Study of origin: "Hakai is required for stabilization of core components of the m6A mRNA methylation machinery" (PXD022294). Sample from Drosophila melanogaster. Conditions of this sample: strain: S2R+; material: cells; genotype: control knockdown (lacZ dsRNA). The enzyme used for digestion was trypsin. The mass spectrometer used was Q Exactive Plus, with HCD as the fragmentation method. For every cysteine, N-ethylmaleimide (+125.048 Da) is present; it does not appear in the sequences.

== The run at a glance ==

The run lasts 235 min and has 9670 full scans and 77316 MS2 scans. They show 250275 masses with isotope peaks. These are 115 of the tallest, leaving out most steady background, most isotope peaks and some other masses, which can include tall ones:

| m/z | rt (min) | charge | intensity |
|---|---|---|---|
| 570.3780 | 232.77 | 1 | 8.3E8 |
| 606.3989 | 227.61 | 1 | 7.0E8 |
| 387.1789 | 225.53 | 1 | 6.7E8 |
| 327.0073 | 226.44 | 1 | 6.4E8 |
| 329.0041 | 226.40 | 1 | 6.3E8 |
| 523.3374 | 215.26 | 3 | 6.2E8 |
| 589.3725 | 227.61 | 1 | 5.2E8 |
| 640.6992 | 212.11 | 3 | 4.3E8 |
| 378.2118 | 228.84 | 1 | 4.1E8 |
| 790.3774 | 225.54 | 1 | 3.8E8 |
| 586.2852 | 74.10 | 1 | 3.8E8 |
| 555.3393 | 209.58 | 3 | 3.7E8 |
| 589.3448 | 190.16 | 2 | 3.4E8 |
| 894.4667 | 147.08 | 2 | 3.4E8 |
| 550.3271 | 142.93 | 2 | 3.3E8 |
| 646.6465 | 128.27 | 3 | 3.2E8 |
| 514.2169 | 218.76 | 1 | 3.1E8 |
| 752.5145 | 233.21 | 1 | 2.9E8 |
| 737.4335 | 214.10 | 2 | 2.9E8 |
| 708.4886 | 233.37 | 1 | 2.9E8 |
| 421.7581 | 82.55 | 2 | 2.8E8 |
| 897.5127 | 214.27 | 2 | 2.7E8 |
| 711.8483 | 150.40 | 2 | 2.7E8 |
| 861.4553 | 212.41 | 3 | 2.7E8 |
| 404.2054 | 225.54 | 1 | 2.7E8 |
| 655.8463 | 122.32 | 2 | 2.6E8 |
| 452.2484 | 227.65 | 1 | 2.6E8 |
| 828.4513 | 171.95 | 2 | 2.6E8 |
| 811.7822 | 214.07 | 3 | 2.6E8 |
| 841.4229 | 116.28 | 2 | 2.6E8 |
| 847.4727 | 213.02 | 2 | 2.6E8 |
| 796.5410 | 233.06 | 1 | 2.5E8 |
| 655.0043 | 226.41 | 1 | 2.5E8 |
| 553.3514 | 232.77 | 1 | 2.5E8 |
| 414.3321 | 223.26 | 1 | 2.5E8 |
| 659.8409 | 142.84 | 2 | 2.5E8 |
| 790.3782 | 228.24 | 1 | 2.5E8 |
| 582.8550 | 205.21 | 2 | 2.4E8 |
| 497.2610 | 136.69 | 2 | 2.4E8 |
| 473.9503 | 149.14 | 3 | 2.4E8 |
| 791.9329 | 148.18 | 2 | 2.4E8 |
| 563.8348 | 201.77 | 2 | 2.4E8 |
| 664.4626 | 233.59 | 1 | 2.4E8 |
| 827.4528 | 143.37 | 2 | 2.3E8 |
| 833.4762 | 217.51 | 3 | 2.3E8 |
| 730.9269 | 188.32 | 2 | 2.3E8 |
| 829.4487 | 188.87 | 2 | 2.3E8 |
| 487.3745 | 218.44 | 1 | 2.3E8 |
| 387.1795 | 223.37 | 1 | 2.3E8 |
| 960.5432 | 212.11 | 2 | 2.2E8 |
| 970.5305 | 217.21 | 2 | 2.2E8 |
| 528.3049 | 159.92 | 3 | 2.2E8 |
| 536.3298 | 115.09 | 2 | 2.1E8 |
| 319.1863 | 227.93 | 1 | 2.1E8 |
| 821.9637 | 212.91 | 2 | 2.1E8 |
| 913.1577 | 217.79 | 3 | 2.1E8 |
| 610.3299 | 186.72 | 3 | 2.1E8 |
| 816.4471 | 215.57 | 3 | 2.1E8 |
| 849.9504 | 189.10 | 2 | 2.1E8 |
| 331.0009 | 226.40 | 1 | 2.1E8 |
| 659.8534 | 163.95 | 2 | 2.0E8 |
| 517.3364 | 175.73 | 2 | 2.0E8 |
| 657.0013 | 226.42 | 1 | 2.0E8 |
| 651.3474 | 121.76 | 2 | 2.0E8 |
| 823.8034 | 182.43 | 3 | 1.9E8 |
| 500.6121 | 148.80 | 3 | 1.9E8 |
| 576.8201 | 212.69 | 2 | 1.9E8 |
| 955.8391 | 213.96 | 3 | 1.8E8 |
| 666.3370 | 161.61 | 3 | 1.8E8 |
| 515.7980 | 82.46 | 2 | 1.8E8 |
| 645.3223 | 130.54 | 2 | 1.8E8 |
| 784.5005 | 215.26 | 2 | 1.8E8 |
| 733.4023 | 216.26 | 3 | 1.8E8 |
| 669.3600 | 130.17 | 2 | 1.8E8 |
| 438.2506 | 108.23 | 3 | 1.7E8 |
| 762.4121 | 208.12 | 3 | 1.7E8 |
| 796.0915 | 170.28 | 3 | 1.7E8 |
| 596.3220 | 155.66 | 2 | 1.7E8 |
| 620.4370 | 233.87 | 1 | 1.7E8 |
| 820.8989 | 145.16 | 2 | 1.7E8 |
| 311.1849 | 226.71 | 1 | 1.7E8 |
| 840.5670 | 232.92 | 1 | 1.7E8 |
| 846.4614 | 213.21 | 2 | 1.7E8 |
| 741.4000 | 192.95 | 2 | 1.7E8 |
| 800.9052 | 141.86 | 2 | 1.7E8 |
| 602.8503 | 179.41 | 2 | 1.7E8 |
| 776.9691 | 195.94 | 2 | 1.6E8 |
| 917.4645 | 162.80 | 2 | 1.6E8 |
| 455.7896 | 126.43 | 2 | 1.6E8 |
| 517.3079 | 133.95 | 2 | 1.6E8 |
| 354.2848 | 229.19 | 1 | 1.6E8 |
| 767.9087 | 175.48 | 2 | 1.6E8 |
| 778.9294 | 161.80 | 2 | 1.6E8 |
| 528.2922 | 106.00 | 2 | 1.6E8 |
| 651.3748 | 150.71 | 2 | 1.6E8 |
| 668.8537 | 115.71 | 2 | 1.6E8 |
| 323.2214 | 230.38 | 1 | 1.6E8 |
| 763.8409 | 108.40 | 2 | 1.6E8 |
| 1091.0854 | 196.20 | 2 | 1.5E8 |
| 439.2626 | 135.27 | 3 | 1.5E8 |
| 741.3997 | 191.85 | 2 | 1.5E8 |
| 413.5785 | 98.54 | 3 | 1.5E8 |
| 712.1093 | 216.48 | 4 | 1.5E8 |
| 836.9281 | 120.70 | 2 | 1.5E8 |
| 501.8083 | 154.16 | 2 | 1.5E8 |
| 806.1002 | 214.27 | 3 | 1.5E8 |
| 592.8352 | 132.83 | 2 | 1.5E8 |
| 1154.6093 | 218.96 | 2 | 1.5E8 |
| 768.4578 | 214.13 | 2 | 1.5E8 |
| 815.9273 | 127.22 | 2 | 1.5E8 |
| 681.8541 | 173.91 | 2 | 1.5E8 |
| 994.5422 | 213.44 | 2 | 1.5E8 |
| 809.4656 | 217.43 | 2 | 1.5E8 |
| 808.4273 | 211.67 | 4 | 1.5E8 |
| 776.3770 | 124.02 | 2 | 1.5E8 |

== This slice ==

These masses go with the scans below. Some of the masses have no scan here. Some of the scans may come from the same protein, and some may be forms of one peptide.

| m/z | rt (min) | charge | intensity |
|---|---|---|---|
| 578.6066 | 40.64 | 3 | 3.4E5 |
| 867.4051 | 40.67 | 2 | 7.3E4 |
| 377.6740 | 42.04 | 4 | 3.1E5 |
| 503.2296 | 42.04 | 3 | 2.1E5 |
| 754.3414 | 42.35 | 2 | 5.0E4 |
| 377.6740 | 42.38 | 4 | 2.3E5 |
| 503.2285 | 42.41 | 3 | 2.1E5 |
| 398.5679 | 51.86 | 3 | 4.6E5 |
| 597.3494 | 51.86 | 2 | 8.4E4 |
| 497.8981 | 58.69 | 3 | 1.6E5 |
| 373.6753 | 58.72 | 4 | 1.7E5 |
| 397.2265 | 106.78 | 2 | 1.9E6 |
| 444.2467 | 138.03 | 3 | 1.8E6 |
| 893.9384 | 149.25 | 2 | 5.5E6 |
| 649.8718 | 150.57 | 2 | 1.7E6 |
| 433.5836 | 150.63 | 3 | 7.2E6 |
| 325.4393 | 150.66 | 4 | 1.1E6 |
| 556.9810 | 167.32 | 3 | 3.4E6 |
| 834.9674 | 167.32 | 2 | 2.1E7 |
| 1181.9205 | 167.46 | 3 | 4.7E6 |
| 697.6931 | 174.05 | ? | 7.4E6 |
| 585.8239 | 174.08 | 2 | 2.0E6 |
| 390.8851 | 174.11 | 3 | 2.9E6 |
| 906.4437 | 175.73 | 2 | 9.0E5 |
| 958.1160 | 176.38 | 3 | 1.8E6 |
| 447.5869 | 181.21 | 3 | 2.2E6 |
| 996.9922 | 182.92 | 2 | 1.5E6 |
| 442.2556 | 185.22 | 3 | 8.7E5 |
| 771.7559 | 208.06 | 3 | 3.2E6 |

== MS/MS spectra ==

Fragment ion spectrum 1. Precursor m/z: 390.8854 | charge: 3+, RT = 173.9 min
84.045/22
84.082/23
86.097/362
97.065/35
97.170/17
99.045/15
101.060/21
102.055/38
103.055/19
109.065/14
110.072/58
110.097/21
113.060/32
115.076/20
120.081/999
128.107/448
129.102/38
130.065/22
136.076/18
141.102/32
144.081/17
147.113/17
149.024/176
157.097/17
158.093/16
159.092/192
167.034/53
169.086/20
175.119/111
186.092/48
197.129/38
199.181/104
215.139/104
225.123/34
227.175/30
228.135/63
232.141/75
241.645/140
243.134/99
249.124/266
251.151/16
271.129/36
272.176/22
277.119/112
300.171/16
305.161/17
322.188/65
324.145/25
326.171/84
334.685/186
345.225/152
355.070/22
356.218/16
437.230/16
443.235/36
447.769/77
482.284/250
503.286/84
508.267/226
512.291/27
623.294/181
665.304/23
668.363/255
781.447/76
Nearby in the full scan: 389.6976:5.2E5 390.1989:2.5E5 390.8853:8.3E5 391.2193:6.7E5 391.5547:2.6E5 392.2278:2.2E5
Fragment matches:
mz,ion
84.045,imm E-H2O
86.097,imm L/I
102.055,imm E
110.072,imm H
120.081,imm F
158.093,y1-NH3
159.092,imm W
175.119,y1
199.181,internal LL-CO
215.139,internal EL-CO
225.123,internal EL-H2O
227.175,internal LL
232.141,y2
241.645,y4²⁺
243.134,internal EL
249.124,a2
251.151,internal HL
272.176,internal LW-CO
277.119,b2
300.171,internal LW
324.145,internal WH
326.171,y5-NH3²⁺
334.685,y5²⁺
345.225,y3
356.218,internal ELL
437.230,internal LWH
447.769,y7²⁺
482.284,y4
503.286,b4
512.291,y8²⁺
668.363,y5
781.447,y6
Interpretation: FELLWHLGR
Estimated probability: 99%
Other possibilities: none
From: Protein DOP1 homolog (CG15099, A1ZBE8)

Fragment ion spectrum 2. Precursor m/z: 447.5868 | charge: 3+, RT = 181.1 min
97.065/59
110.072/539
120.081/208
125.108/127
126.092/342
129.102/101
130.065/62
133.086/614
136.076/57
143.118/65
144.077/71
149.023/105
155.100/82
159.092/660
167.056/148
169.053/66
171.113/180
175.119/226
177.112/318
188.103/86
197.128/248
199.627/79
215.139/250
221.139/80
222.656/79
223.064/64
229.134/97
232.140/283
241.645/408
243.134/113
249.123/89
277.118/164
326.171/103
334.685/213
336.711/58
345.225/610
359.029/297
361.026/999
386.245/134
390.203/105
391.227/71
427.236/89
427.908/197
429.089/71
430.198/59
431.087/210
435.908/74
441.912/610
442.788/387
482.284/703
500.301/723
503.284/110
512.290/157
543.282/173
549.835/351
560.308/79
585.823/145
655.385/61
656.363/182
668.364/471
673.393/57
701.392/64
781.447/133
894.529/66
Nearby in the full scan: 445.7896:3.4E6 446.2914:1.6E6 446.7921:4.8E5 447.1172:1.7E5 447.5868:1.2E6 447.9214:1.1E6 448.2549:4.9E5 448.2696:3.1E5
Against scan 1, the neutral mass is about 170.10 Da heavier. Shared peaks include that scan's y2, y3, y4, y4²⁺, y5, y5²⁺, y6 and y8²⁺. Shifted by that mass: scan 1's b4 to 673.393 (b5 here).
Fragment matches:
mz,ion
110.072,imm H
120.081,imm F
143.118,a1
159.092,imm W
171.113,b1
175.119,y1
215.139,internal EL-CO
232.140,y2
241.645,y4²⁺
243.134,internal EL
249.123,internal FE-CO
277.118,internal FE
326.171,y5-NH3²⁺
334.685,y5²⁺
345.225,y3
390.203,internal FEL
391.227,y6²⁺
430.198,b3-NH3
441.912,prec-NH3³⁺
482.284,y4
503.284,y8-H2O²⁺
512.290,y8²⁺
543.282,b4-NH3
560.308,b4
585.823,y9²⁺
655.385,b5-H2O
656.363,b5-NH3
668.364,y5
673.393,b5
781.447,y6
894.529,y7
Interpretation: (ac)-KFELLWHLGR
Estimated probability: 90%
Other possibilities: none
From: Protein DOP1 homolog (CG15099, A1ZBE8)

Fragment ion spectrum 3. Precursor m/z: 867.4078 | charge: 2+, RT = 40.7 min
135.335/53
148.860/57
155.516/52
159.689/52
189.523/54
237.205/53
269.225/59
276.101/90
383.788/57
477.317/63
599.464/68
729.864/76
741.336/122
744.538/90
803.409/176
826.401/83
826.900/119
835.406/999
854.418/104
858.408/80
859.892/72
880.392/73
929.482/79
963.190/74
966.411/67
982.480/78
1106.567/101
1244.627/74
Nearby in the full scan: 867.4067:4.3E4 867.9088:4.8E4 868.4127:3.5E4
Fragment matches:
mz,ion
276.101,b2
729.864,y12²⁺
741.336,b6
835.406,prec-CH4SO²⁺
854.418,b7
858.408,prec-H2O²⁺
880.392,y7
929.482,y8-CH4SO
982.480,b8
1106.567,y9
Interpretation: M(ox)QSQHLLQM(ox)QSQSR
Estimated probability: 90%
Other possibilities: none
From: Protein DOP1 homolog (CG15099, A1ZBE8)

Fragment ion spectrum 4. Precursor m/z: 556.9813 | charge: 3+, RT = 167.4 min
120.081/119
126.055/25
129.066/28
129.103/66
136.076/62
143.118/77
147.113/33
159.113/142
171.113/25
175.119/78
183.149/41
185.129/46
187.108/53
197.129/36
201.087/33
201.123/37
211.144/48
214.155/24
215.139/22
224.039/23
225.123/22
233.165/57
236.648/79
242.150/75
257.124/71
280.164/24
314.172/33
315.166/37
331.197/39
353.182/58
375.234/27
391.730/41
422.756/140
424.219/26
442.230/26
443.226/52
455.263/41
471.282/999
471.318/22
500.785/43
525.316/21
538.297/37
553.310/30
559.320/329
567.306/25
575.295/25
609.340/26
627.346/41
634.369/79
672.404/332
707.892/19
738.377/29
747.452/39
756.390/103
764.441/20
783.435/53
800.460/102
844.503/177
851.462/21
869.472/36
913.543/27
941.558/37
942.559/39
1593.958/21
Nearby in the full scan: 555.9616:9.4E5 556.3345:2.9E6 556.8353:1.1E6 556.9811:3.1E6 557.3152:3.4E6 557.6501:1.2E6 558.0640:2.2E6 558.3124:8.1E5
Fragment matches:
mz,ion
159.113,a2
175.119,y1
187.108,b2
236.648,y4²⁺
280.164,y5²⁺
314.172,internal LAE
315.166,b3
375.234,y3
391.730,y7-H2O²⁺
442.230,internal QLAE
443.226,b4
455.263,y4-NH3
538.297,b5-H2O
559.320,y5
609.340,b6-H2O
627.346,b6
672.404,y6
738.377,b7-H2O
756.390,b7
783.435,y7-NH3
800.460,y7
851.462,b8-H2O
869.472,b8
913.543,y8
Interpretation: SVQQLAELQLSPSLR
Estimated probability: 99%
Other possibilities: none
From: Protein DOP1 homolog (CG15099, A1ZBE8)
Another precursor seems to contribute: GIPPLFVNVR, 2+, precursor 556.33. Ions: b2 171.113, y5 634.369, y6 747.452, y7 844.503, y8 941.558

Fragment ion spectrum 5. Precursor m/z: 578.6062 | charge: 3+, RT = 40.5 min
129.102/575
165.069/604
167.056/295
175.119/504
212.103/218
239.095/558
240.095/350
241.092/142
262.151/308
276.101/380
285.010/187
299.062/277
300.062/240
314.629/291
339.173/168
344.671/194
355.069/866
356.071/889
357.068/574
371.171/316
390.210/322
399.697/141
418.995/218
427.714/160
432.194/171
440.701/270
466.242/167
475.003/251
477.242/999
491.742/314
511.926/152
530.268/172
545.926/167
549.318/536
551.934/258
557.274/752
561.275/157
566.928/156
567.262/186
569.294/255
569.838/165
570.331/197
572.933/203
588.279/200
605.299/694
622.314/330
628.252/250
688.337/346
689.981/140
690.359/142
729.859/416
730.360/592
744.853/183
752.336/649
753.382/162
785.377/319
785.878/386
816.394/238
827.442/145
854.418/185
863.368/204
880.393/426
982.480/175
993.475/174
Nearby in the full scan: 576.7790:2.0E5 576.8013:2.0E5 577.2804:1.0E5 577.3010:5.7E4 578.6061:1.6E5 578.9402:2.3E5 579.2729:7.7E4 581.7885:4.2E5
Same neutral mass as scan 3, in a different charge state and at about the same time. Recurring here: that scan's b2, b7, b8, y7 and y12²⁺.
Fragment matches:
mz,ion
175.119,y1
212.103,b2-CH4SO
262.151,y2
276.101,b2
314.629,b5²⁺
371.171,b6²⁺
390.210,y3
427.714,b7²⁺
440.701,y7²⁺
466.242,internal SQHL
477.242,y4
491.742,b8²⁺
557.274,prec-CH4SO³⁺
572.933,prec-NH3³⁺
588.279,y5-NH3
605.299,y5
622.314,y10²⁺
628.252,b5
688.337,y6-CH4SO
729.859,y12²⁺
730.360,y12²⁺+i
752.336,y6
785.377,y13-NH3²⁺
785.878,y13-NH3²⁺+i
816.394,y7-CH4SO
854.418,b7
863.368,y7-NH3
880.393,y7
982.480,b8
993.475,y8
Interpretation: M(ox)QSQHLLQM(ox)QSQSR
Estimated probability: 99%
Other possibilities: none
From: Protein DOP1 homolog (CG15099, A1ZBE8)

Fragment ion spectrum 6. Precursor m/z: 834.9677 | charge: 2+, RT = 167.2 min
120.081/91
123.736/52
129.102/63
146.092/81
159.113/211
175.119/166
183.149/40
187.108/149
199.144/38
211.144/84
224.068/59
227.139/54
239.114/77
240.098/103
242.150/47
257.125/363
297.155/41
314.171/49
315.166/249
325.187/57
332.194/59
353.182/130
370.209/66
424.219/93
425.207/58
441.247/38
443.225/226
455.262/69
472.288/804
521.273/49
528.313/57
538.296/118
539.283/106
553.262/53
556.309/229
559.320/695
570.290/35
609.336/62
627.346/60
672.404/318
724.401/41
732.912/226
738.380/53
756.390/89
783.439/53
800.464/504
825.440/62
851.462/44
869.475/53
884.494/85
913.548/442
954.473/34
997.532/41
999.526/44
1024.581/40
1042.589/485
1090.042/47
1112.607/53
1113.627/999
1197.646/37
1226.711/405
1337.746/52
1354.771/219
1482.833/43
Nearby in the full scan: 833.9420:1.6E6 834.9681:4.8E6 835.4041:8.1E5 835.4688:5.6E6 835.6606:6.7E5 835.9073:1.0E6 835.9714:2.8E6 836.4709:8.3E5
The same neutral mass as scan 4, at another charge and at about the same time. Recurring here: scan 4's b6, b7, b8, y1, y5, y6, y7 and y8.
Fragment matches:
mz,ion
159.113,a2
175.119,y1
187.108,b2
242.150,internal QL
257.125,internal QQ
297.155,b3-H2O
314.171,internal LAE
315.166,b3
370.209,internal QQL
441.247,internal QQLA
443.225,b4
455.262,y4-NH3
472.288,y4
528.313,a5
538.296,b5-H2O
539.283,b5-NH3
556.309,b5
559.320,y5
609.336,b6-H2O
627.346,b6
672.404,y6
732.912,y13-H2O²⁺
738.380,b7-H2O
756.390,b7
783.439,y7-NH3
800.464,y7
851.462,b8-H2O
869.475,b8
913.548,y8
997.532,b9
1024.581,y9-H2O
1042.589,y9
1113.627,y10
1197.646,b11
1226.711,y11
1337.746,y12-NH3
1354.771,y12
1482.833,y13
Interpretation: SVQQLAELQLSPSLR
Estimated probability: 99%
Other possibilities: none
From: Protein DOP1 homolog (CG15099, A1ZBE8)

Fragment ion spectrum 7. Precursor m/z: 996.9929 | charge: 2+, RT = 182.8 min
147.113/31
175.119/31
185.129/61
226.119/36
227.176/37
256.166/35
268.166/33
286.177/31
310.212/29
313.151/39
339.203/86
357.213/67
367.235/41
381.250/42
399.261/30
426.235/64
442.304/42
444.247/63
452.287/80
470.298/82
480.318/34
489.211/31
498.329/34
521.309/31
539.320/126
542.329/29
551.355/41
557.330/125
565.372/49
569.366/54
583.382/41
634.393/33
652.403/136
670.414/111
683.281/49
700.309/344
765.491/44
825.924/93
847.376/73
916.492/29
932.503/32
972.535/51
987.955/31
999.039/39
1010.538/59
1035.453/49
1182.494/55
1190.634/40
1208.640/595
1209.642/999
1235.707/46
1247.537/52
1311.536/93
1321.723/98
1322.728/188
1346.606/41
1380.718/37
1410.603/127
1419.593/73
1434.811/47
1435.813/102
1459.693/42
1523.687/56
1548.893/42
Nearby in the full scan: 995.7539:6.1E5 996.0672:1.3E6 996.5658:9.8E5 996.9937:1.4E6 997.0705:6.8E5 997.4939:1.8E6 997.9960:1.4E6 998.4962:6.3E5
Fragment matches:
mz,ion
147.113,y1
185.129,b2
256.166,b3
268.166,internal ATL-H2O
286.177,internal ATL
339.203,b4-H2O
357.213,b4
399.261,internal ATLL
442.304,a5
452.287,b5-H2O
470.298,b5
489.211,y3
565.372,b6-H2O
583.382,b6
683.281,y5-NH3
700.309,y5
847.376,y6
1035.453,y8
1182.494,y9
1247.537,y10-CH4SO
1311.536,y10
1346.606,y11-CH4SO
1410.603,y11
1459.693,y12-CH4SO
1523.687,y12
Interpretation: LAATLLVEM(ox)STFPNCNK
Estimated probability: 99%
Other possibilities: none
From: Protein DOP1 homolog (CG15099, A1ZBE8)
Another precursor seems to contribute: TASALLLLPTPNPVQTQAR, 2+, precursor 996.07. Ions: y1 175.119, b5 444.247, b6 557.330, b7 670.414, y9 1010.538, y11 1208.640, y12 1321.723, y13 1434.811

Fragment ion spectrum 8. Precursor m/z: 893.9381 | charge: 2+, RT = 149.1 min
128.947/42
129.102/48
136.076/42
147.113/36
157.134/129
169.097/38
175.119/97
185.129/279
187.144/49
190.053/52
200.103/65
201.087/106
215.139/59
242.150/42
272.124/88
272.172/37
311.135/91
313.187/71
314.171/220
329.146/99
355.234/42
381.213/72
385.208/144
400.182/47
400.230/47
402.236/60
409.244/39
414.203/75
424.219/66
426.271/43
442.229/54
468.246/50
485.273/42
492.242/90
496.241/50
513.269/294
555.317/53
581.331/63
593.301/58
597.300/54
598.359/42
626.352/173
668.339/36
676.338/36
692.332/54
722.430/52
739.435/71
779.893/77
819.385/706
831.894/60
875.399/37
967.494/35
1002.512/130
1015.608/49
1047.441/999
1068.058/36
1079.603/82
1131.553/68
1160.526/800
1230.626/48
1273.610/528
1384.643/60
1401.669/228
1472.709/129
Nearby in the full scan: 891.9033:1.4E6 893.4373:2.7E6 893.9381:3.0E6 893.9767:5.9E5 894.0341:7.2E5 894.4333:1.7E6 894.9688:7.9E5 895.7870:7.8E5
Fragment matches:
mz,ion
157.134,a2
175.119,y1
185.129,b2
200.103,internal AQ
201.087,internal AE
242.150,internal QL
272.124,internal AEA
311.135,internal EAQ-H2O
313.187,internal AQL
314.171,b3
329.146,internal EAQ
355.234,internal QLL
385.208,b4
400.182,internal AEAQ
426.271,internal AQLL
442.229,internal EAQL
485.273,a5
492.242,y4
496.241,b5-NH3
513.269,b5
598.359,a6
626.352,b6
692.332,y11-H2O²⁺
739.435,b7
819.385,y7
967.494,b8
1047.441,y8
1160.526,y9
1273.610,y10
1384.643,y11-NH3
1401.669,y11
1472.709,y12
Interpretation: LAEAQLLCPTESTER with an M+1 precursor
Estimated probability: 99%
Other possibilities: none
From: Protein DOP1 homolog (CG15099, A1ZBE8)

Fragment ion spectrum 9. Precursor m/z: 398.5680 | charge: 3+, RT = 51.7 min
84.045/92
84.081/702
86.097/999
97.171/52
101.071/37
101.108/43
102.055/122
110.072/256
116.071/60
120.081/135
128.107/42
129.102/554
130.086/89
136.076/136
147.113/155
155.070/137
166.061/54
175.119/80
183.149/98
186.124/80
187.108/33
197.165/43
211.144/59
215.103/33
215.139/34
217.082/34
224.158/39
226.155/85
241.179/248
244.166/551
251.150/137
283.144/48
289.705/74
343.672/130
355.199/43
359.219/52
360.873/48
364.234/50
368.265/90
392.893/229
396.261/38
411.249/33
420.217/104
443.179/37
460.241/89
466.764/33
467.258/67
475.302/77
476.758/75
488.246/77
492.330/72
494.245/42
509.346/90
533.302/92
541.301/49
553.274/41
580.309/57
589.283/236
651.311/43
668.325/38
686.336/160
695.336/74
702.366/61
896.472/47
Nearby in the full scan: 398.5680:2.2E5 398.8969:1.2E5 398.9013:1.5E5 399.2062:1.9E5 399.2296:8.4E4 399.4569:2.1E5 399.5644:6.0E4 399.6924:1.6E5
Fragment matches:
mz,ion
84.045,imm E-H2O
84.081,imm K-NH3
86.097,imm L/I
101.108,a1
102.055,imm E
110.072,imm H
129.102,y1-H2O
130.086,y1-NH3
147.113,y1
187.108,y3²⁺
217.082,internal ES
226.155,y2-H2O
244.166,y2
251.150,internal LH
355.199,y3-H2O
359.219,b6-NH3²⁺
364.234,internal LLH
392.893,prec-NH3³⁺
411.249,b7²⁺
420.217,y7²⁺
443.179,internal ESEP
460.241,y4
466.764,b8-H2O²⁺
467.258,b8-NH3²⁺
475.302,b4-NH3
476.758,y8²⁺
492.330,b4
533.302,y9²⁺
589.283,y5
702.366,y6
Interpretation: KLLHIESEPK
Estimated probability: 99%
Other possibilities: none
From: Protein DOP1 homolog (CG15099, A1ZBE8)

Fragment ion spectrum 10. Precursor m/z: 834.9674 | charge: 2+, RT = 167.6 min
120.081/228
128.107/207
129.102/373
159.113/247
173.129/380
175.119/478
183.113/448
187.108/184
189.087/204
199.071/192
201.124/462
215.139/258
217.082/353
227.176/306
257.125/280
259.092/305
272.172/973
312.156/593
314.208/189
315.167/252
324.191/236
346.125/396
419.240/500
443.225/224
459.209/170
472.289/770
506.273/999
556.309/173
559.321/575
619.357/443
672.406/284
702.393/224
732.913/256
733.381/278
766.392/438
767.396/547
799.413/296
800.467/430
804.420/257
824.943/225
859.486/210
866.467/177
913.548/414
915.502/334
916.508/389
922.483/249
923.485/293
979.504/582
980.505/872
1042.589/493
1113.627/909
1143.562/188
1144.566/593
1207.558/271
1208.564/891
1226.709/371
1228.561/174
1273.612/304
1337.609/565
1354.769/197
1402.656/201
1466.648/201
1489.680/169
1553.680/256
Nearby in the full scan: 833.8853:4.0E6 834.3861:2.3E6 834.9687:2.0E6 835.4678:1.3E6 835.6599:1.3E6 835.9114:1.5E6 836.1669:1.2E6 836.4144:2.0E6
Same precursor as scan 6 and at about the same time. The peaks in common include that scan's y5, y6, y7, y8, y9, y10, y11 and y12.
Fragment matches:
mz,ion
159.113,a2
175.119,y1
187.108,b2
315.167,b3
443.225,b4
472.289,y4
556.309,b5
559.321,y5
672.406,y6
732.913,y13-H2O²⁺
800.467,y7
913.548,y8
980.505,b9-NH3
1042.589,y9
1113.627,y10
1226.709,y11
1354.769,y12
Interpretation: SVQQLAELQLSPSLR
Estimated probability: 99%
Other possibilities: none
From: Protein DOP1 homolog (CG15099, A1ZBE8)
Another precursor seems to contribute: ISEECGGVM(ox)ISFPR, 2+, precursor 833.38. Ions: b2 201.124, y2 272.172, y3 419.240, b4 459.209, y4 506.273, y5 619.357, y6 766.392, y8 922.483, y9 979.504, y10 1207.558

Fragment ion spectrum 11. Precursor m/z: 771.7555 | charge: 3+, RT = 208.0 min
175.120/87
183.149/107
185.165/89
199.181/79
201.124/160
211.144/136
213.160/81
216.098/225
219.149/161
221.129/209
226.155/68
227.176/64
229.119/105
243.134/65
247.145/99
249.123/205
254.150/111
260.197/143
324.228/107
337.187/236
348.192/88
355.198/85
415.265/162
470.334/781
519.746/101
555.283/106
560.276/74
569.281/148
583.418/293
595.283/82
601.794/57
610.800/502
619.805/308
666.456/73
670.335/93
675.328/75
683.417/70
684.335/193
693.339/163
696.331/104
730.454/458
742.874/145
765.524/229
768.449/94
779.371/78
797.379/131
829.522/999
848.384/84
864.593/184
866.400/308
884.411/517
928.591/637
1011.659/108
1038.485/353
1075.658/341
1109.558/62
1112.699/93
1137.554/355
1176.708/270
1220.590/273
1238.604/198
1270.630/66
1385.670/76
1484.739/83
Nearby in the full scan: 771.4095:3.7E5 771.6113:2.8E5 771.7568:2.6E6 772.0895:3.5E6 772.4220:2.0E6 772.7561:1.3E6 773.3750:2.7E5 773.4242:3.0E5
Fragment matches:
mz,ion
183.149,internal LP-CO
199.181,internal LL-CO
201.124,internal VT
211.144,internal LP
216.098,b2
219.149,internal FV-CO
221.129,internal TF-CO
227.176,internal LL
243.134,internal IE
247.145,internal FV
249.123,internal TF
254.150,internal PGV
260.197,y2
324.228,internal LPL
348.192,internal VTF
355.198,internal PGVT
415.265,y7²⁺
470.334,y4
519.746,b10²⁺
560.276,b11-H2O²⁺
569.281,b11²⁺
583.418,y5
595.283,b5
610.800,b12-H2O²⁺
619.805,b12²⁺
666.456,y6-CH4SO
684.335,b13-H2O²⁺
693.339,b13²⁺
696.331,b6
730.454,y6
742.874,b14²⁺
765.524,y7-CH4SO
779.371,b7-H2O
797.379,b7
829.522,y7
864.593,y8-CH4SO
866.400,b8-H2O
884.411,b8
928.591,y8
1011.659,y9-CH4SO
1038.485,b10
1075.658,y9
1109.558,a11
1137.554,b11
1176.708,y10
1220.590,b12-H2O
1238.604,b12
1385.670,b13
1484.739,b14
Interpretation: SQIEHTTSPGVTFVVM(ox)LPLLK
Estimated probability: 99%
Other possibilities: none
From: Protein DOP1 homolog (CG15099, A1ZBE8)

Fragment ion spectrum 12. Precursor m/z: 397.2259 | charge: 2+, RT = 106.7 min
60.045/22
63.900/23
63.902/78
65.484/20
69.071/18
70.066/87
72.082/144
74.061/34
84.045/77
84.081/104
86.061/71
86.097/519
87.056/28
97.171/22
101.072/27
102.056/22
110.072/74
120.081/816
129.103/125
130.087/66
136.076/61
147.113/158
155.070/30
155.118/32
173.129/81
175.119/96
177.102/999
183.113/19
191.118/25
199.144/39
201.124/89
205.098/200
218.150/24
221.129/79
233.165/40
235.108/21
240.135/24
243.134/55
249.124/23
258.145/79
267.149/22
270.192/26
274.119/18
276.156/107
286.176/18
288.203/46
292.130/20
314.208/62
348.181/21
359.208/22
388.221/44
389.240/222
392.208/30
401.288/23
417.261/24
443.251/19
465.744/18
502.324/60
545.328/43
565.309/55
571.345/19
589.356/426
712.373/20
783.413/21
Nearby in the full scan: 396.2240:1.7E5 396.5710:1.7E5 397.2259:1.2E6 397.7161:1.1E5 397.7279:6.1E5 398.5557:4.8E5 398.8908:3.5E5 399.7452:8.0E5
Fragment matches:
mz,ion
60.045,imm S
84.045,imm E-H2O
84.081,imm K-NH3
86.097,imm L/I
102.056,imm E
120.081,imm F
129.103,y1-H2O
130.087,y1-NH3
147.113,y1
173.129,internal SI-CO
177.102,a2
183.113,internal SI-H2O
201.124,internal SI
205.098,b2
235.108,internal FS
243.134,internal LE
258.145,y2-H2O
274.119,b3-H2O
276.156,y2
286.176,y5-H2O²⁺
292.130,b3
314.208,internal SIL
388.221,prec-H2O²⁺
389.240,y3
443.251,internal SILE
502.324,y4
571.345,y5-H2O
589.356,y5
Interpretation: GFSILEK
Estimated probability: 90%
Other possibilities: none
From: Protein DOP1 homolog (CG15099, A1ZBE8)

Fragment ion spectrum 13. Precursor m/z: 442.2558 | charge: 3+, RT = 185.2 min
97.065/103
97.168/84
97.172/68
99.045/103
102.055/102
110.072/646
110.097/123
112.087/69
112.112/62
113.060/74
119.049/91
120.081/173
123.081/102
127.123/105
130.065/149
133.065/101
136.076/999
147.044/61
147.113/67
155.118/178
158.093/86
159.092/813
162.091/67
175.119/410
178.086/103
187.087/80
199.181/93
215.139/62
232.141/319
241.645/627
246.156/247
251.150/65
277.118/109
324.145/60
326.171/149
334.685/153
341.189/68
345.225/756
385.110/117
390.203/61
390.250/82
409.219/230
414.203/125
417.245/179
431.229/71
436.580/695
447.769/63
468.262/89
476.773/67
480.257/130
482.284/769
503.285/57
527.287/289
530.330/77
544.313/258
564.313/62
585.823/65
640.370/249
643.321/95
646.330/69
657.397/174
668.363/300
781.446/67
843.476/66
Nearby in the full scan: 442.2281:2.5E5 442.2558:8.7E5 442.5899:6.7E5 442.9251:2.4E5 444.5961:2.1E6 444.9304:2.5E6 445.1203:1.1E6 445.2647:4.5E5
Compared with scan 2, the neutral mass is about 15.99 Da lighter. The peaks in common include that scan's y2, y3, y4, y4²⁺, y5, y5²⁺, y6 and y9²⁺. Moved by the same mass: that scan's b1 to 155.118, b4 to 544.313, b5 to 657.397.
Fragment matches:
mz,ion
102.055,imm E
110.072,imm H
112.087,imm R-NH3
120.081,imm F
127.123,a1
155.118,b1
158.093,y1-NH3
159.092,imm W
175.119,y1
232.141,y2
241.645,y4²⁺
251.150,internal HL
277.118,internal FE
324.145,internal WH
326.171,y5-NH3²⁺
334.685,y5²⁺
345.225,y3
390.203,internal FEL
414.203,b3-NH3
431.229,b3
436.580,prec-NH3³⁺
447.769,y7²⁺
482.284,y4
503.285,y8-H2O²⁺
527.287,b4-NH3
544.313,b4
585.823,y9²⁺
640.370,b5-NH3
657.397,b5
668.363,y5
781.446,y6
843.476,b6
Interpretation: (+26)-KFELLWHLGR
Estimated probability: 90%
Other possibilities: none
From: Protein DOP1 homolog (CG15099, A1ZBE8)

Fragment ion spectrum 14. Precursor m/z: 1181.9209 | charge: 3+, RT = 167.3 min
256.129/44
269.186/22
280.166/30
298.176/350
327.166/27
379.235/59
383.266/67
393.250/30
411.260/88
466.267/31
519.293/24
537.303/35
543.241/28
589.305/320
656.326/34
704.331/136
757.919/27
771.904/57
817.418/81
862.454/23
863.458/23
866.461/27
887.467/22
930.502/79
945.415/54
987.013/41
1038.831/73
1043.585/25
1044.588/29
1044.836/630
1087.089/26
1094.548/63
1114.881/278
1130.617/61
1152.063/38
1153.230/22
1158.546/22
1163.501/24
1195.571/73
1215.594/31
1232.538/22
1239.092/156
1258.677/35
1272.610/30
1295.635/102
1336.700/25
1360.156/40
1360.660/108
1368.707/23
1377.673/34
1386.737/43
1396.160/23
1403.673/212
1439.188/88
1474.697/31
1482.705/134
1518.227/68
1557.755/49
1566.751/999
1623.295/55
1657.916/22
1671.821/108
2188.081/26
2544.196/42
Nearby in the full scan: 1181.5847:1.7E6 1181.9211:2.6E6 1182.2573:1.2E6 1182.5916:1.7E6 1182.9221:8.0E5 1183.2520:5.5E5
Fragment matches:
mz,ion
256.129,internal PAS
280.166,b3-H2O
298.176,b3
327.166,internal PASA
379.235,internal PLPA
383.266,a4
393.250,b4-H2O
411.260,b4
466.267,internal PLPAS
537.303,internal PLPASA
543.241,internal PASASE
589.305,y5
704.331,y6
757.919,y13²⁺
817.418,y7
930.502,y8
1043.585,y9
1044.588,y9+i
1094.548,y19²⁺
1114.881,y31³⁺
1130.617,y10
1152.063,y20²⁺
1195.571,y21²⁺
1239.092,y22²⁺
1258.677,y11
1295.635,y23²⁺
1360.156,y24²⁺
1360.660,y24²⁺+i
1386.737,y12
1403.673,y25²⁺
1439.188,y26²⁺
1482.705,y27²⁺
1518.227,y28²⁺
1557.755,y29-H2O²⁺
1566.751,y29²⁺
1623.295,y30²⁺
1671.821,y31²⁺
2188.081,y19
Interpretation: SLPLPASASELSSDSEAQEEKQQSLLIDGQTQR with an M+1 precursor
Estimated probability: 99%
Other possibilities: none
From: Protein DOP1 homolog (CG15099, A1ZBE8)

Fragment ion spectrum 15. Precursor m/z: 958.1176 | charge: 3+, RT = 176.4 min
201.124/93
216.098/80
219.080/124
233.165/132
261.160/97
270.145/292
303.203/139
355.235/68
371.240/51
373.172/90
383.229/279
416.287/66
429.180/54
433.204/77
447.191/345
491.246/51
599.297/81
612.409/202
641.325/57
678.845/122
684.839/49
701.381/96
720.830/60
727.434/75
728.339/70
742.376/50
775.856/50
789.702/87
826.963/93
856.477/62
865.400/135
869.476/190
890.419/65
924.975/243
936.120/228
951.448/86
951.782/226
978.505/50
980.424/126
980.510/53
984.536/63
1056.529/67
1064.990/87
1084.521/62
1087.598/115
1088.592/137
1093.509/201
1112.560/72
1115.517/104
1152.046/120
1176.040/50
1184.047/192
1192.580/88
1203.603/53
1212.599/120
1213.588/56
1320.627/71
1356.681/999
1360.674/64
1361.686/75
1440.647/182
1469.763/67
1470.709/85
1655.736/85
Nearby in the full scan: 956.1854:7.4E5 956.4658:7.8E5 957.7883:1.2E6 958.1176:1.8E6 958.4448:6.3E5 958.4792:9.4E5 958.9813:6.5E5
Fragment matches:
mz,ion
371.240,y3
373.172,b4-H2O
433.204,y6²⁺
599.297,y4
641.325,b6
728.339,y5
742.376,b7
775.856,b14²⁺
865.400,y6
936.120,prec-CH4SO³⁺
951.448,prec-H2O³⁺
951.782,prec-NH3³⁺
980.424,y7
1056.529,b10
1064.990,y17²⁺
1093.509,y8
1115.517,y18²⁺
1152.046,y19-CH4SO²⁺
1184.047,y19²⁺
1192.580,y9
1203.603,b11
1320.627,y10
Interpretation: TTSTIHTSNLFM(ox)AEQVLDHECPVR with an M+2 precursor
Estimated probability: 99%
Other possibilities: none
From: Protein DOP1 homolog (CG15099, A1ZBE8)

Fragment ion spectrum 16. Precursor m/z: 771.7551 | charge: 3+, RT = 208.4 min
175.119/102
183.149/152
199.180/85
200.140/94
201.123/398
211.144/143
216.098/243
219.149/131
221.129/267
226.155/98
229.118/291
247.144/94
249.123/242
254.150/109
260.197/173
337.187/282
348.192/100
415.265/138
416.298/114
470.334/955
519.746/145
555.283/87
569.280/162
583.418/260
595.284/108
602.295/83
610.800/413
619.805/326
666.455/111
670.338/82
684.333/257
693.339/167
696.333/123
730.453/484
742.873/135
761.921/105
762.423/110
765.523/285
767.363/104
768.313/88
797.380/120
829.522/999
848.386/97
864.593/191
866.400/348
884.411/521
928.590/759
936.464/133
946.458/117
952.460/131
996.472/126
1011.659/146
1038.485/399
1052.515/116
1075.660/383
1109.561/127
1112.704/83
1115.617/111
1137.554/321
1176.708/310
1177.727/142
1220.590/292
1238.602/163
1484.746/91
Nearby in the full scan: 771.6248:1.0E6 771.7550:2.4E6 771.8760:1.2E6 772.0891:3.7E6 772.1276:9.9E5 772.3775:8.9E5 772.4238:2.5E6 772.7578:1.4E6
The same precursor as scan 11 and at about the same time. Recurring here: that scan's y4, y5, y6, y7, y7²⁺, y8, y9 and y10.
Fragment matches:
mz,ion
183.149,internal LP-CO
201.123,internal VT
211.144,internal LP
216.098,b2
219.149,internal FV-CO
221.129,internal TF-CO
247.144,internal FV
249.123,internal TF
254.150,internal PGV
260.197,y2
348.192,internal VTF
415.265,y7²⁺
470.334,y4
519.746,b10²⁺
569.280,b11²⁺
583.418,y5
595.284,b5
610.800,b12-H2O²⁺
619.805,b12²⁺
666.455,y6-CH4SO
684.333,b13-H2O²⁺
693.339,b13²⁺
696.333,b6
730.453,y6
742.873,b14²⁺
765.523,y7-CH4SO
797.380,b7
829.522,y7
864.593,y8-CH4SO
866.400,b8-H2O
884.411,b8
928.590,y8
1011.659,y9-CH4SO
1038.485,b10
1075.660,y9
1109.561,a11
1112.704,y10-CH4SO
1137.554,b11
1176.708,y10
1220.590,b12-H2O
1238.602,b12
1484.746,b14
Interpretation: SQIEHTTSPGVTFVVM(ox)LPLLK
Estimated probability: 99%
Other possibilities: none
From: Protein DOP1 homolog (CG15099, A1ZBE8)

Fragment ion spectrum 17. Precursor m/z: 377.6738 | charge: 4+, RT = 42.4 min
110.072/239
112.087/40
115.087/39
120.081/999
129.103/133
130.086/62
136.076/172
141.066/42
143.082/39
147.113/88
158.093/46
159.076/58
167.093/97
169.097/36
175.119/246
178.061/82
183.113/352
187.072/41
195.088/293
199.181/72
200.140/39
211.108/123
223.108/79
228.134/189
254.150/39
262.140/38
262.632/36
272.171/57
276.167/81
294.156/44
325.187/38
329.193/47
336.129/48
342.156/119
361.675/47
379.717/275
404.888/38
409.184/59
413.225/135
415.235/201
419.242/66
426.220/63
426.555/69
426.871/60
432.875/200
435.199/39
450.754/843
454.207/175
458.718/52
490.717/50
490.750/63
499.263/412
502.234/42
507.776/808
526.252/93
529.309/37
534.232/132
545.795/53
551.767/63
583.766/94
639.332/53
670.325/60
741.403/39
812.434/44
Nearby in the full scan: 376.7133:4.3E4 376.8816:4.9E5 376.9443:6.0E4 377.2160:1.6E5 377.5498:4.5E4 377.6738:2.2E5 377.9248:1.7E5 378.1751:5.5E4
Fragment matches:
mz,ion
110.072,imm H
112.087,imm R-NH3
120.081,imm F
136.076,imm Y
158.093,y1-NH3
175.119,y1
262.140,y4-H2O²⁺
262.632,y4-NH3²⁺
276.167,y2
294.156,internal GHV
342.156,b3
361.675,prec-CH4SO⁴⁺
409.184,y6²⁺
413.225,y3
435.199,y10³⁺
454.207,y11³⁺
458.718,y7-CH4SO²⁺
490.717,y7²⁺
502.234,y8-CH4SO²⁺
534.232,y8²⁺
551.767,y9-CH4SO²⁺
583.766,y9²⁺
670.325,y5
Interpretation: FGHVSYM(ox)EQHTR
Estimated probability: 99%
Other possibilities: none
From: Protein DOP1 homolog (CG15099, A1ZBE8)

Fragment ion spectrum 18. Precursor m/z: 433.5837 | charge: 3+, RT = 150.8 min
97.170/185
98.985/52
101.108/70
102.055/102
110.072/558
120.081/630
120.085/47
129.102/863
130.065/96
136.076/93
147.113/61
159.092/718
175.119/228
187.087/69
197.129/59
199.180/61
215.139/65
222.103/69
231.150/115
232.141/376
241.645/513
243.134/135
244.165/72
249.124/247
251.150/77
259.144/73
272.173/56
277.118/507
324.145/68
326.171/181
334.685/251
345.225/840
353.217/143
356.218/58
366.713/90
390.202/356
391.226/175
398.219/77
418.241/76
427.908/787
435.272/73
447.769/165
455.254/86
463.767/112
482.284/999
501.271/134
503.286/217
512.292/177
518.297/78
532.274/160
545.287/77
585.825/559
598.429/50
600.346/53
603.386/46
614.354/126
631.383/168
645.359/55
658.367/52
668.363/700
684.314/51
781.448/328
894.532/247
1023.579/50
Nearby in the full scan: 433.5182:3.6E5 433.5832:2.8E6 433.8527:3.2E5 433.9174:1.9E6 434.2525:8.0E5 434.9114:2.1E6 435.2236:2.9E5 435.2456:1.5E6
Compared with scan 13, this peptide measures about 26.02 Da lighter. The peaks in common include scan 13's y3, y4, y4²⁺, y5, y5²⁺, y6, y7²⁺ and y9²⁺. Moved by the same mass: scan 13's b4 to 518.297, b5 to 631.383.
Fragment matches:
mz,ion
101.108,a1
102.055,imm E
110.072,imm H
120.081,imm F
159.092,imm W
175.119,y1
215.139,internal EL-CO
232.141,y2
241.645,y4²⁺
243.134,internal EL
249.124,internal FE-CO
251.150,internal HL
259.144,b2-NH3
277.118,internal FE
324.145,internal WH
326.171,y5-NH3²⁺
334.685,y5²⁺
345.225,y3
356.218,internal ELL
390.202,internal FEL
391.226,y6²⁺
427.908,prec-NH3³⁺
447.769,y7²⁺
482.284,y4
501.271,b4-NH3
503.286,y8-H2O²⁺
512.292,y8²⁺
518.297,b4
585.825,y9²⁺
603.386,a5
614.354,b5-NH3
631.383,b5
668.363,y5
781.448,y6
894.532,y7
1023.579,y8
Interpretation: KFELLWHLGR
Estimated probability: 99%
Other possibilities: none
From: Protein DOP1 homolog (CG15099, A1ZBE8)

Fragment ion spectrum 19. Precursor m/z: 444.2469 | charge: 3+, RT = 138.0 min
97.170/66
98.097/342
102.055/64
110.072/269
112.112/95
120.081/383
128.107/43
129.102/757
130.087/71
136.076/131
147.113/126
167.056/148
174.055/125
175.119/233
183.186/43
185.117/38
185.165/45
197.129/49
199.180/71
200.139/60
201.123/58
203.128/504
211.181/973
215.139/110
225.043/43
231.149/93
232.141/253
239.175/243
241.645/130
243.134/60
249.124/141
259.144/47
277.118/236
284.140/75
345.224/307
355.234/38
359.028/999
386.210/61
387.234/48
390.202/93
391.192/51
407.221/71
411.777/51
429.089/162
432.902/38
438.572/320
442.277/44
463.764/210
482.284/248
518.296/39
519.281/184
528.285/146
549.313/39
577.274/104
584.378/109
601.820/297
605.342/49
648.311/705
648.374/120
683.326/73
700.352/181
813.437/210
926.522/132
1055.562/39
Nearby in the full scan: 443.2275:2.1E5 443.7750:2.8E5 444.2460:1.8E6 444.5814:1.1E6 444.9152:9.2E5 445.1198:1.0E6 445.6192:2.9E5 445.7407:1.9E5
Relative to scan 18, the neutral mass is about 31.99 Da heavier. The peaks in common include scan 18's b4, y1, y2, y3, y4 and y4²⁺. Shifted by that mass, divided by the ion's charge: scan 18's y5 to 700.352, y6 to 813.437, y6²⁺ to 407.221, y7 to 926.522, y7²⁺ to 463.764.
Fragment matches:
mz,ion
102.055,imm E
110.072,imm H
120.081,imm F
175.119,y1
232.141,y2
241.645,y4²⁺
259.144,b2-NH3
345.224,y3
390.202,internal FEL
407.221,y6²⁺
438.572,prec-NH3³⁺
463.764,y7²⁺
482.284,y4
518.296,b4
519.281,y8-H2O²⁺
528.285,y8²⁺
601.820,y9²⁺
683.326,y5-NH3
700.352,y5
813.437,y6
926.522,y7
1055.562,y8
Interpretation: KFELLW(diox)HLGR
Estimated probability: 90%
Other possibilities: none
From: Protein DOP1 homolog (CG15099, A1ZBE8)

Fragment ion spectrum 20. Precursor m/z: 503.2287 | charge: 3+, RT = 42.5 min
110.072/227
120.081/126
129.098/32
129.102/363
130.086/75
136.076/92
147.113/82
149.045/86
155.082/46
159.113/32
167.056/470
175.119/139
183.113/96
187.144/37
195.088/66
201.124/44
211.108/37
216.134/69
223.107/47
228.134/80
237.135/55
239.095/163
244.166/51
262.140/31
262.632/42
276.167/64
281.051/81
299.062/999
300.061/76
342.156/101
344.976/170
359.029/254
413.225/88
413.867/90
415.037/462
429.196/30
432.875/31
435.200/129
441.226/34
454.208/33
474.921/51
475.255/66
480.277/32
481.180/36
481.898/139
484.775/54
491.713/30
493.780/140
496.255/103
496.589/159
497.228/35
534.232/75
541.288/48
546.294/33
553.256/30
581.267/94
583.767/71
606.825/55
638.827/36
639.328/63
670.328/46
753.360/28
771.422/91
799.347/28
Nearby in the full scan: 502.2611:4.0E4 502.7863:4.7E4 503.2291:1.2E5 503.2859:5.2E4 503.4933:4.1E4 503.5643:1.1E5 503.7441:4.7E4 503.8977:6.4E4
Same neutral mass as scan 17, at another charge and at about the same time. Recurring here: that scan's y1, y2, y3, y5, y8²⁺, y9²⁺, y10³⁺ and y11³⁺.
Fragment matches:
mz,ion
110.072,imm H
120.081,imm F
136.076,imm Y
175.119,y1
262.140,y4-H2O²⁺
262.632,y4-NH3²⁺
276.167,y2
342.156,b3
413.225,y3
435.200,y10³⁺
441.226,b4
454.208,y11³⁺
481.898,prec-CH4SO³⁺
497.228,prec-H2O³⁺
534.232,y8²⁺
541.288,y4
583.767,y9²⁺
670.328,y5
753.360,y6-CH4SO
799.347,y6-H2O
Interpretation: FGHVSYM(ox)EQHTR
Estimated probability: 99%
Other possibilities: none
From: Protein DOP1 homolog (CG15099, A1ZBE8)

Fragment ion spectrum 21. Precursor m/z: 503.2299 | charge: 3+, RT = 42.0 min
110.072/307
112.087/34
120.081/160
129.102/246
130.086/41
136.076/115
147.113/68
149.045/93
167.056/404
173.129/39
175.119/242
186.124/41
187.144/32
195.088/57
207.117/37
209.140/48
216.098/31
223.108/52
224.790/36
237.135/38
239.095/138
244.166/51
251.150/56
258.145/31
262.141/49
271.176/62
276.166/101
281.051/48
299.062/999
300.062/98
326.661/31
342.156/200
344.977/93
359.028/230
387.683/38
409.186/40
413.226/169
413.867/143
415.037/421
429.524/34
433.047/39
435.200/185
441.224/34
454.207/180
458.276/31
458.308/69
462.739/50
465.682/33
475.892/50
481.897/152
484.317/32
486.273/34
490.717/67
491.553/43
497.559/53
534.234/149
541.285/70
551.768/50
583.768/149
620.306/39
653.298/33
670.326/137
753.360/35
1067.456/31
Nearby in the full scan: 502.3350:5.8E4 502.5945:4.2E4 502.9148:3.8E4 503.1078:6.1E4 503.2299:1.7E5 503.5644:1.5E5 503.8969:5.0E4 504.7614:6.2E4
Same neutral mass as scan 17, in a different charge state and at about the same time. The peaks in common include that scan's y3, y5, y6²⁺, y7²⁺, y8²⁺, y9²⁺, y10³⁺ and y11³⁺.
Fragment matches:
mz,ion
110.072,imm H
112.087,imm R-NH3
120.081,imm F
136.076,imm Y
175.119,y1
207.117,y3²⁺
262.141,y4-H2O²⁺
276.166,y2
326.661,y5-H2O²⁺
342.156,b3
409.186,y6²⁺
413.226,y3
435.200,y10³⁺
441.224,b4
454.207,y11³⁺
481.897,prec-CH4SO³⁺
490.717,y7²⁺
497.559,prec-NH3³⁺
534.234,y8²⁺
541.285,y4
551.768,y9-CH4SO²⁺
583.768,y9²⁺
653.298,y5-NH3
670.326,y5
753.360,y6-CH4SO
1067.456,y8
Interpretation: FGHVSYM(ox)EQHTR
Estimated probability: 99%
Other possibilities: none
From: Protein DOP1 homolog (CG15099, A1ZBE8)

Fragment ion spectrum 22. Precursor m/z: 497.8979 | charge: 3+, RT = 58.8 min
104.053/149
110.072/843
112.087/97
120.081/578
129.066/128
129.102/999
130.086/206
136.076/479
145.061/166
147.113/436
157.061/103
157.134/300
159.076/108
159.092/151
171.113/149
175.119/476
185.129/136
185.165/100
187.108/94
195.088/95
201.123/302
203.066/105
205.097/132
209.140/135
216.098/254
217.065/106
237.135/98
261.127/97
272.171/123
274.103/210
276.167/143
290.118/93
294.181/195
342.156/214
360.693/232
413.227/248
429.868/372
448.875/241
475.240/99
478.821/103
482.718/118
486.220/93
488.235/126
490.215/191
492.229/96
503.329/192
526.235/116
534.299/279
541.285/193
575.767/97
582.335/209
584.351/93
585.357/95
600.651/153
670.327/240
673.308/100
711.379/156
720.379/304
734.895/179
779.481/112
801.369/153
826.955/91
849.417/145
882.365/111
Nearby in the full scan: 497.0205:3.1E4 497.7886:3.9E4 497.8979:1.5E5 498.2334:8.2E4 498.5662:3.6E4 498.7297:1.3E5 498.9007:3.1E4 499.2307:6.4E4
Relative to scan 20, the neutral mass is about 15.99 Da lighter. The peaks in common include that scan's b3, y1, y2, y3, y4 and y5. Shifted by that mass, divided by the ion's charge: that scan's y8²⁺ to 526.235, y9²⁺ to 575.767, y10³⁺ to 429.868, y11³⁺ to 448.875.
Fragment matches:
mz,ion
104.053,imm M
110.072,imm H
112.087,imm R-NH3
120.081,imm F
136.076,imm Y
175.119,y1
205.097,b2
276.167,y2
342.156,b3
413.227,y3
429.868,y10³⁺
448.875,y11³⁺
482.718,y7²⁺
526.235,y8²⁺
541.285,y4
575.767,y9²⁺
670.327,y5
673.308,b6-H2O
801.369,y6
Interpretation: FGHVSYMEQHTR
Estimated probability: 99%
Other possibilities: none
From: Protein DOP1 homolog (CG15099, A1ZBE8)

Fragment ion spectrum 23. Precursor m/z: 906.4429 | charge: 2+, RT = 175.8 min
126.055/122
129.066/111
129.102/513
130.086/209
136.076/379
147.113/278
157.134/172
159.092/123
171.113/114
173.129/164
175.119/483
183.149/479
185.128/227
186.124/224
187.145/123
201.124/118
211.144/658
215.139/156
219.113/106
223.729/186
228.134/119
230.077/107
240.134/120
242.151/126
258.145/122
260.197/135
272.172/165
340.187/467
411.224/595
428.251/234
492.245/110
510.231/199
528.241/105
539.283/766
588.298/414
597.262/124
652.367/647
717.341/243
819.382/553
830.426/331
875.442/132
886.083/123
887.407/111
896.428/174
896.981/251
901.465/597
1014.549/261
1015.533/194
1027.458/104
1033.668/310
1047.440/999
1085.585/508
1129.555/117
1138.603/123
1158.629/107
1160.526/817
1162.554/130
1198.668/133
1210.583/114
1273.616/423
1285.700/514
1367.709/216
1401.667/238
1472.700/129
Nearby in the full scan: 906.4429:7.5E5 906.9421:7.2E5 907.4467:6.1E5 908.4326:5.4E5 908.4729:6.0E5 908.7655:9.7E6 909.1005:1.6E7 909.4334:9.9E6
Fragment matches:
mz,ion
175.119,y1
183.149,a2
211.144,b2
242.151,internal QL
340.187,b3
411.224,b4
492.245,y4
539.283,b5
652.367,b6
819.382,y7
1047.440,y8
1160.526,y9
1273.616,y10
1401.667,y11
1472.700,y12
Interpretation: (+26)-LAEAQLLCPTESTER
Estimated probability: 90%
Other possibilities: none
From: Protein DOP1 homolog (CG15099, A1ZBE8)

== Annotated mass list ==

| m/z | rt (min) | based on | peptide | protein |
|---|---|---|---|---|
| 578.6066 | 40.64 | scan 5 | M(ox)QSQHLLQM(ox)QSQSR | CG15099 |
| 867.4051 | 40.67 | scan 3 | M(ox)QSQHLLQM(ox)QSQSR | CG15099 |
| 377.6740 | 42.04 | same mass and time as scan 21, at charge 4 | FGHVSYM(ox)EQHTR | CG15099 |
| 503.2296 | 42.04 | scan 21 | FGHVSYM(ox)EQHTR | CG15099 |
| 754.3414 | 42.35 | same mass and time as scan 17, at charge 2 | FGHVSYM(ox)EQHTR | CG15099 |
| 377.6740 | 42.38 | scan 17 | FGHVSYM(ox)EQHTR | CG15099 |
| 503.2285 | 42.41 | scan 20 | FGHVSYM(ox)EQHTR | CG15099 |
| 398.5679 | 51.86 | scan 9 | KLLHIESEPK | CG15099 |
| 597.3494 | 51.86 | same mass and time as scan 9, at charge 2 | KLLHIESEPK | CG15099 |
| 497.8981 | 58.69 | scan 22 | FGHVSYMEQHTR | CG15099 |
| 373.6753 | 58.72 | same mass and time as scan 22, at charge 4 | FGHVSYMEQHTR | CG15099 |
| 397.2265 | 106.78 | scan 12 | GFSILEK | CG15099 |
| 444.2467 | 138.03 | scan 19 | KFELLW(diox)HLGR | CG15099 |
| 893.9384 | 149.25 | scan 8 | LAEAQLLCPTESTER with an M+1 precursor | CG15099 |
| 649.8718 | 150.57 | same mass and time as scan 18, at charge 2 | KFELLWHLGR | CG15099 |
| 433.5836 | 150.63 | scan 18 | KFELLWHLGR | CG15099 |
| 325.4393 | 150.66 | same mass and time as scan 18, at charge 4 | KFELLWHLGR | CG15099 |
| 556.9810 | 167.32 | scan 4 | SVQQLAELQLSPSLR | CG15099 |
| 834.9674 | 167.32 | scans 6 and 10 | SVQQLAELQLSPSLR | CG15099 |
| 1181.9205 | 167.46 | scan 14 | SLPLPASASELSSDSEAQEEKQQSLLIDGQTQR with an M+1 precursor | CG15099 |
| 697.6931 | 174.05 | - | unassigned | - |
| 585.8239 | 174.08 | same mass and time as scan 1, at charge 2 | FELLWHLGR | CG15099 |
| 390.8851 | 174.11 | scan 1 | FELLWHLGR | CG15099 |
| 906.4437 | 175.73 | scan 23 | (+26)-LAEAQLLCPTESTER | CG15099 |
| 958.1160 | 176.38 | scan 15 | TTSTIHTSNLFM(ox)AEQVLDHECPVR with an M+2 precursor | CG15099 |
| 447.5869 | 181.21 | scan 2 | (ac)-KFELLWHLGR | CG15099 |
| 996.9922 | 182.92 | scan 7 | LAATLLVEM(ox)STFPNCNK | CG15099 |
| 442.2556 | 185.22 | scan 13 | (+26)-KFELLWHLGR | CG15099 |
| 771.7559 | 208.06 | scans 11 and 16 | SQIEHTTSPGVTFVVM(ox)LPLLK | CG15099 |

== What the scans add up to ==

- Scans 1, 2, 3, 4, 5, 6, 7, 8, 9, 10, 11, 12, 13, 14, 15, 16, 17, 18, 19, 20, 21, 22 and 23: 12 peptides of Protein DOP1 homolog (CG15099, A1ZBE8). These scans cover residues 709-715, 731-740, 751-774, 803-850, 855-871, 919-951, 998-1011, 1027-1041 and 1052-1061 of its 2599 residues.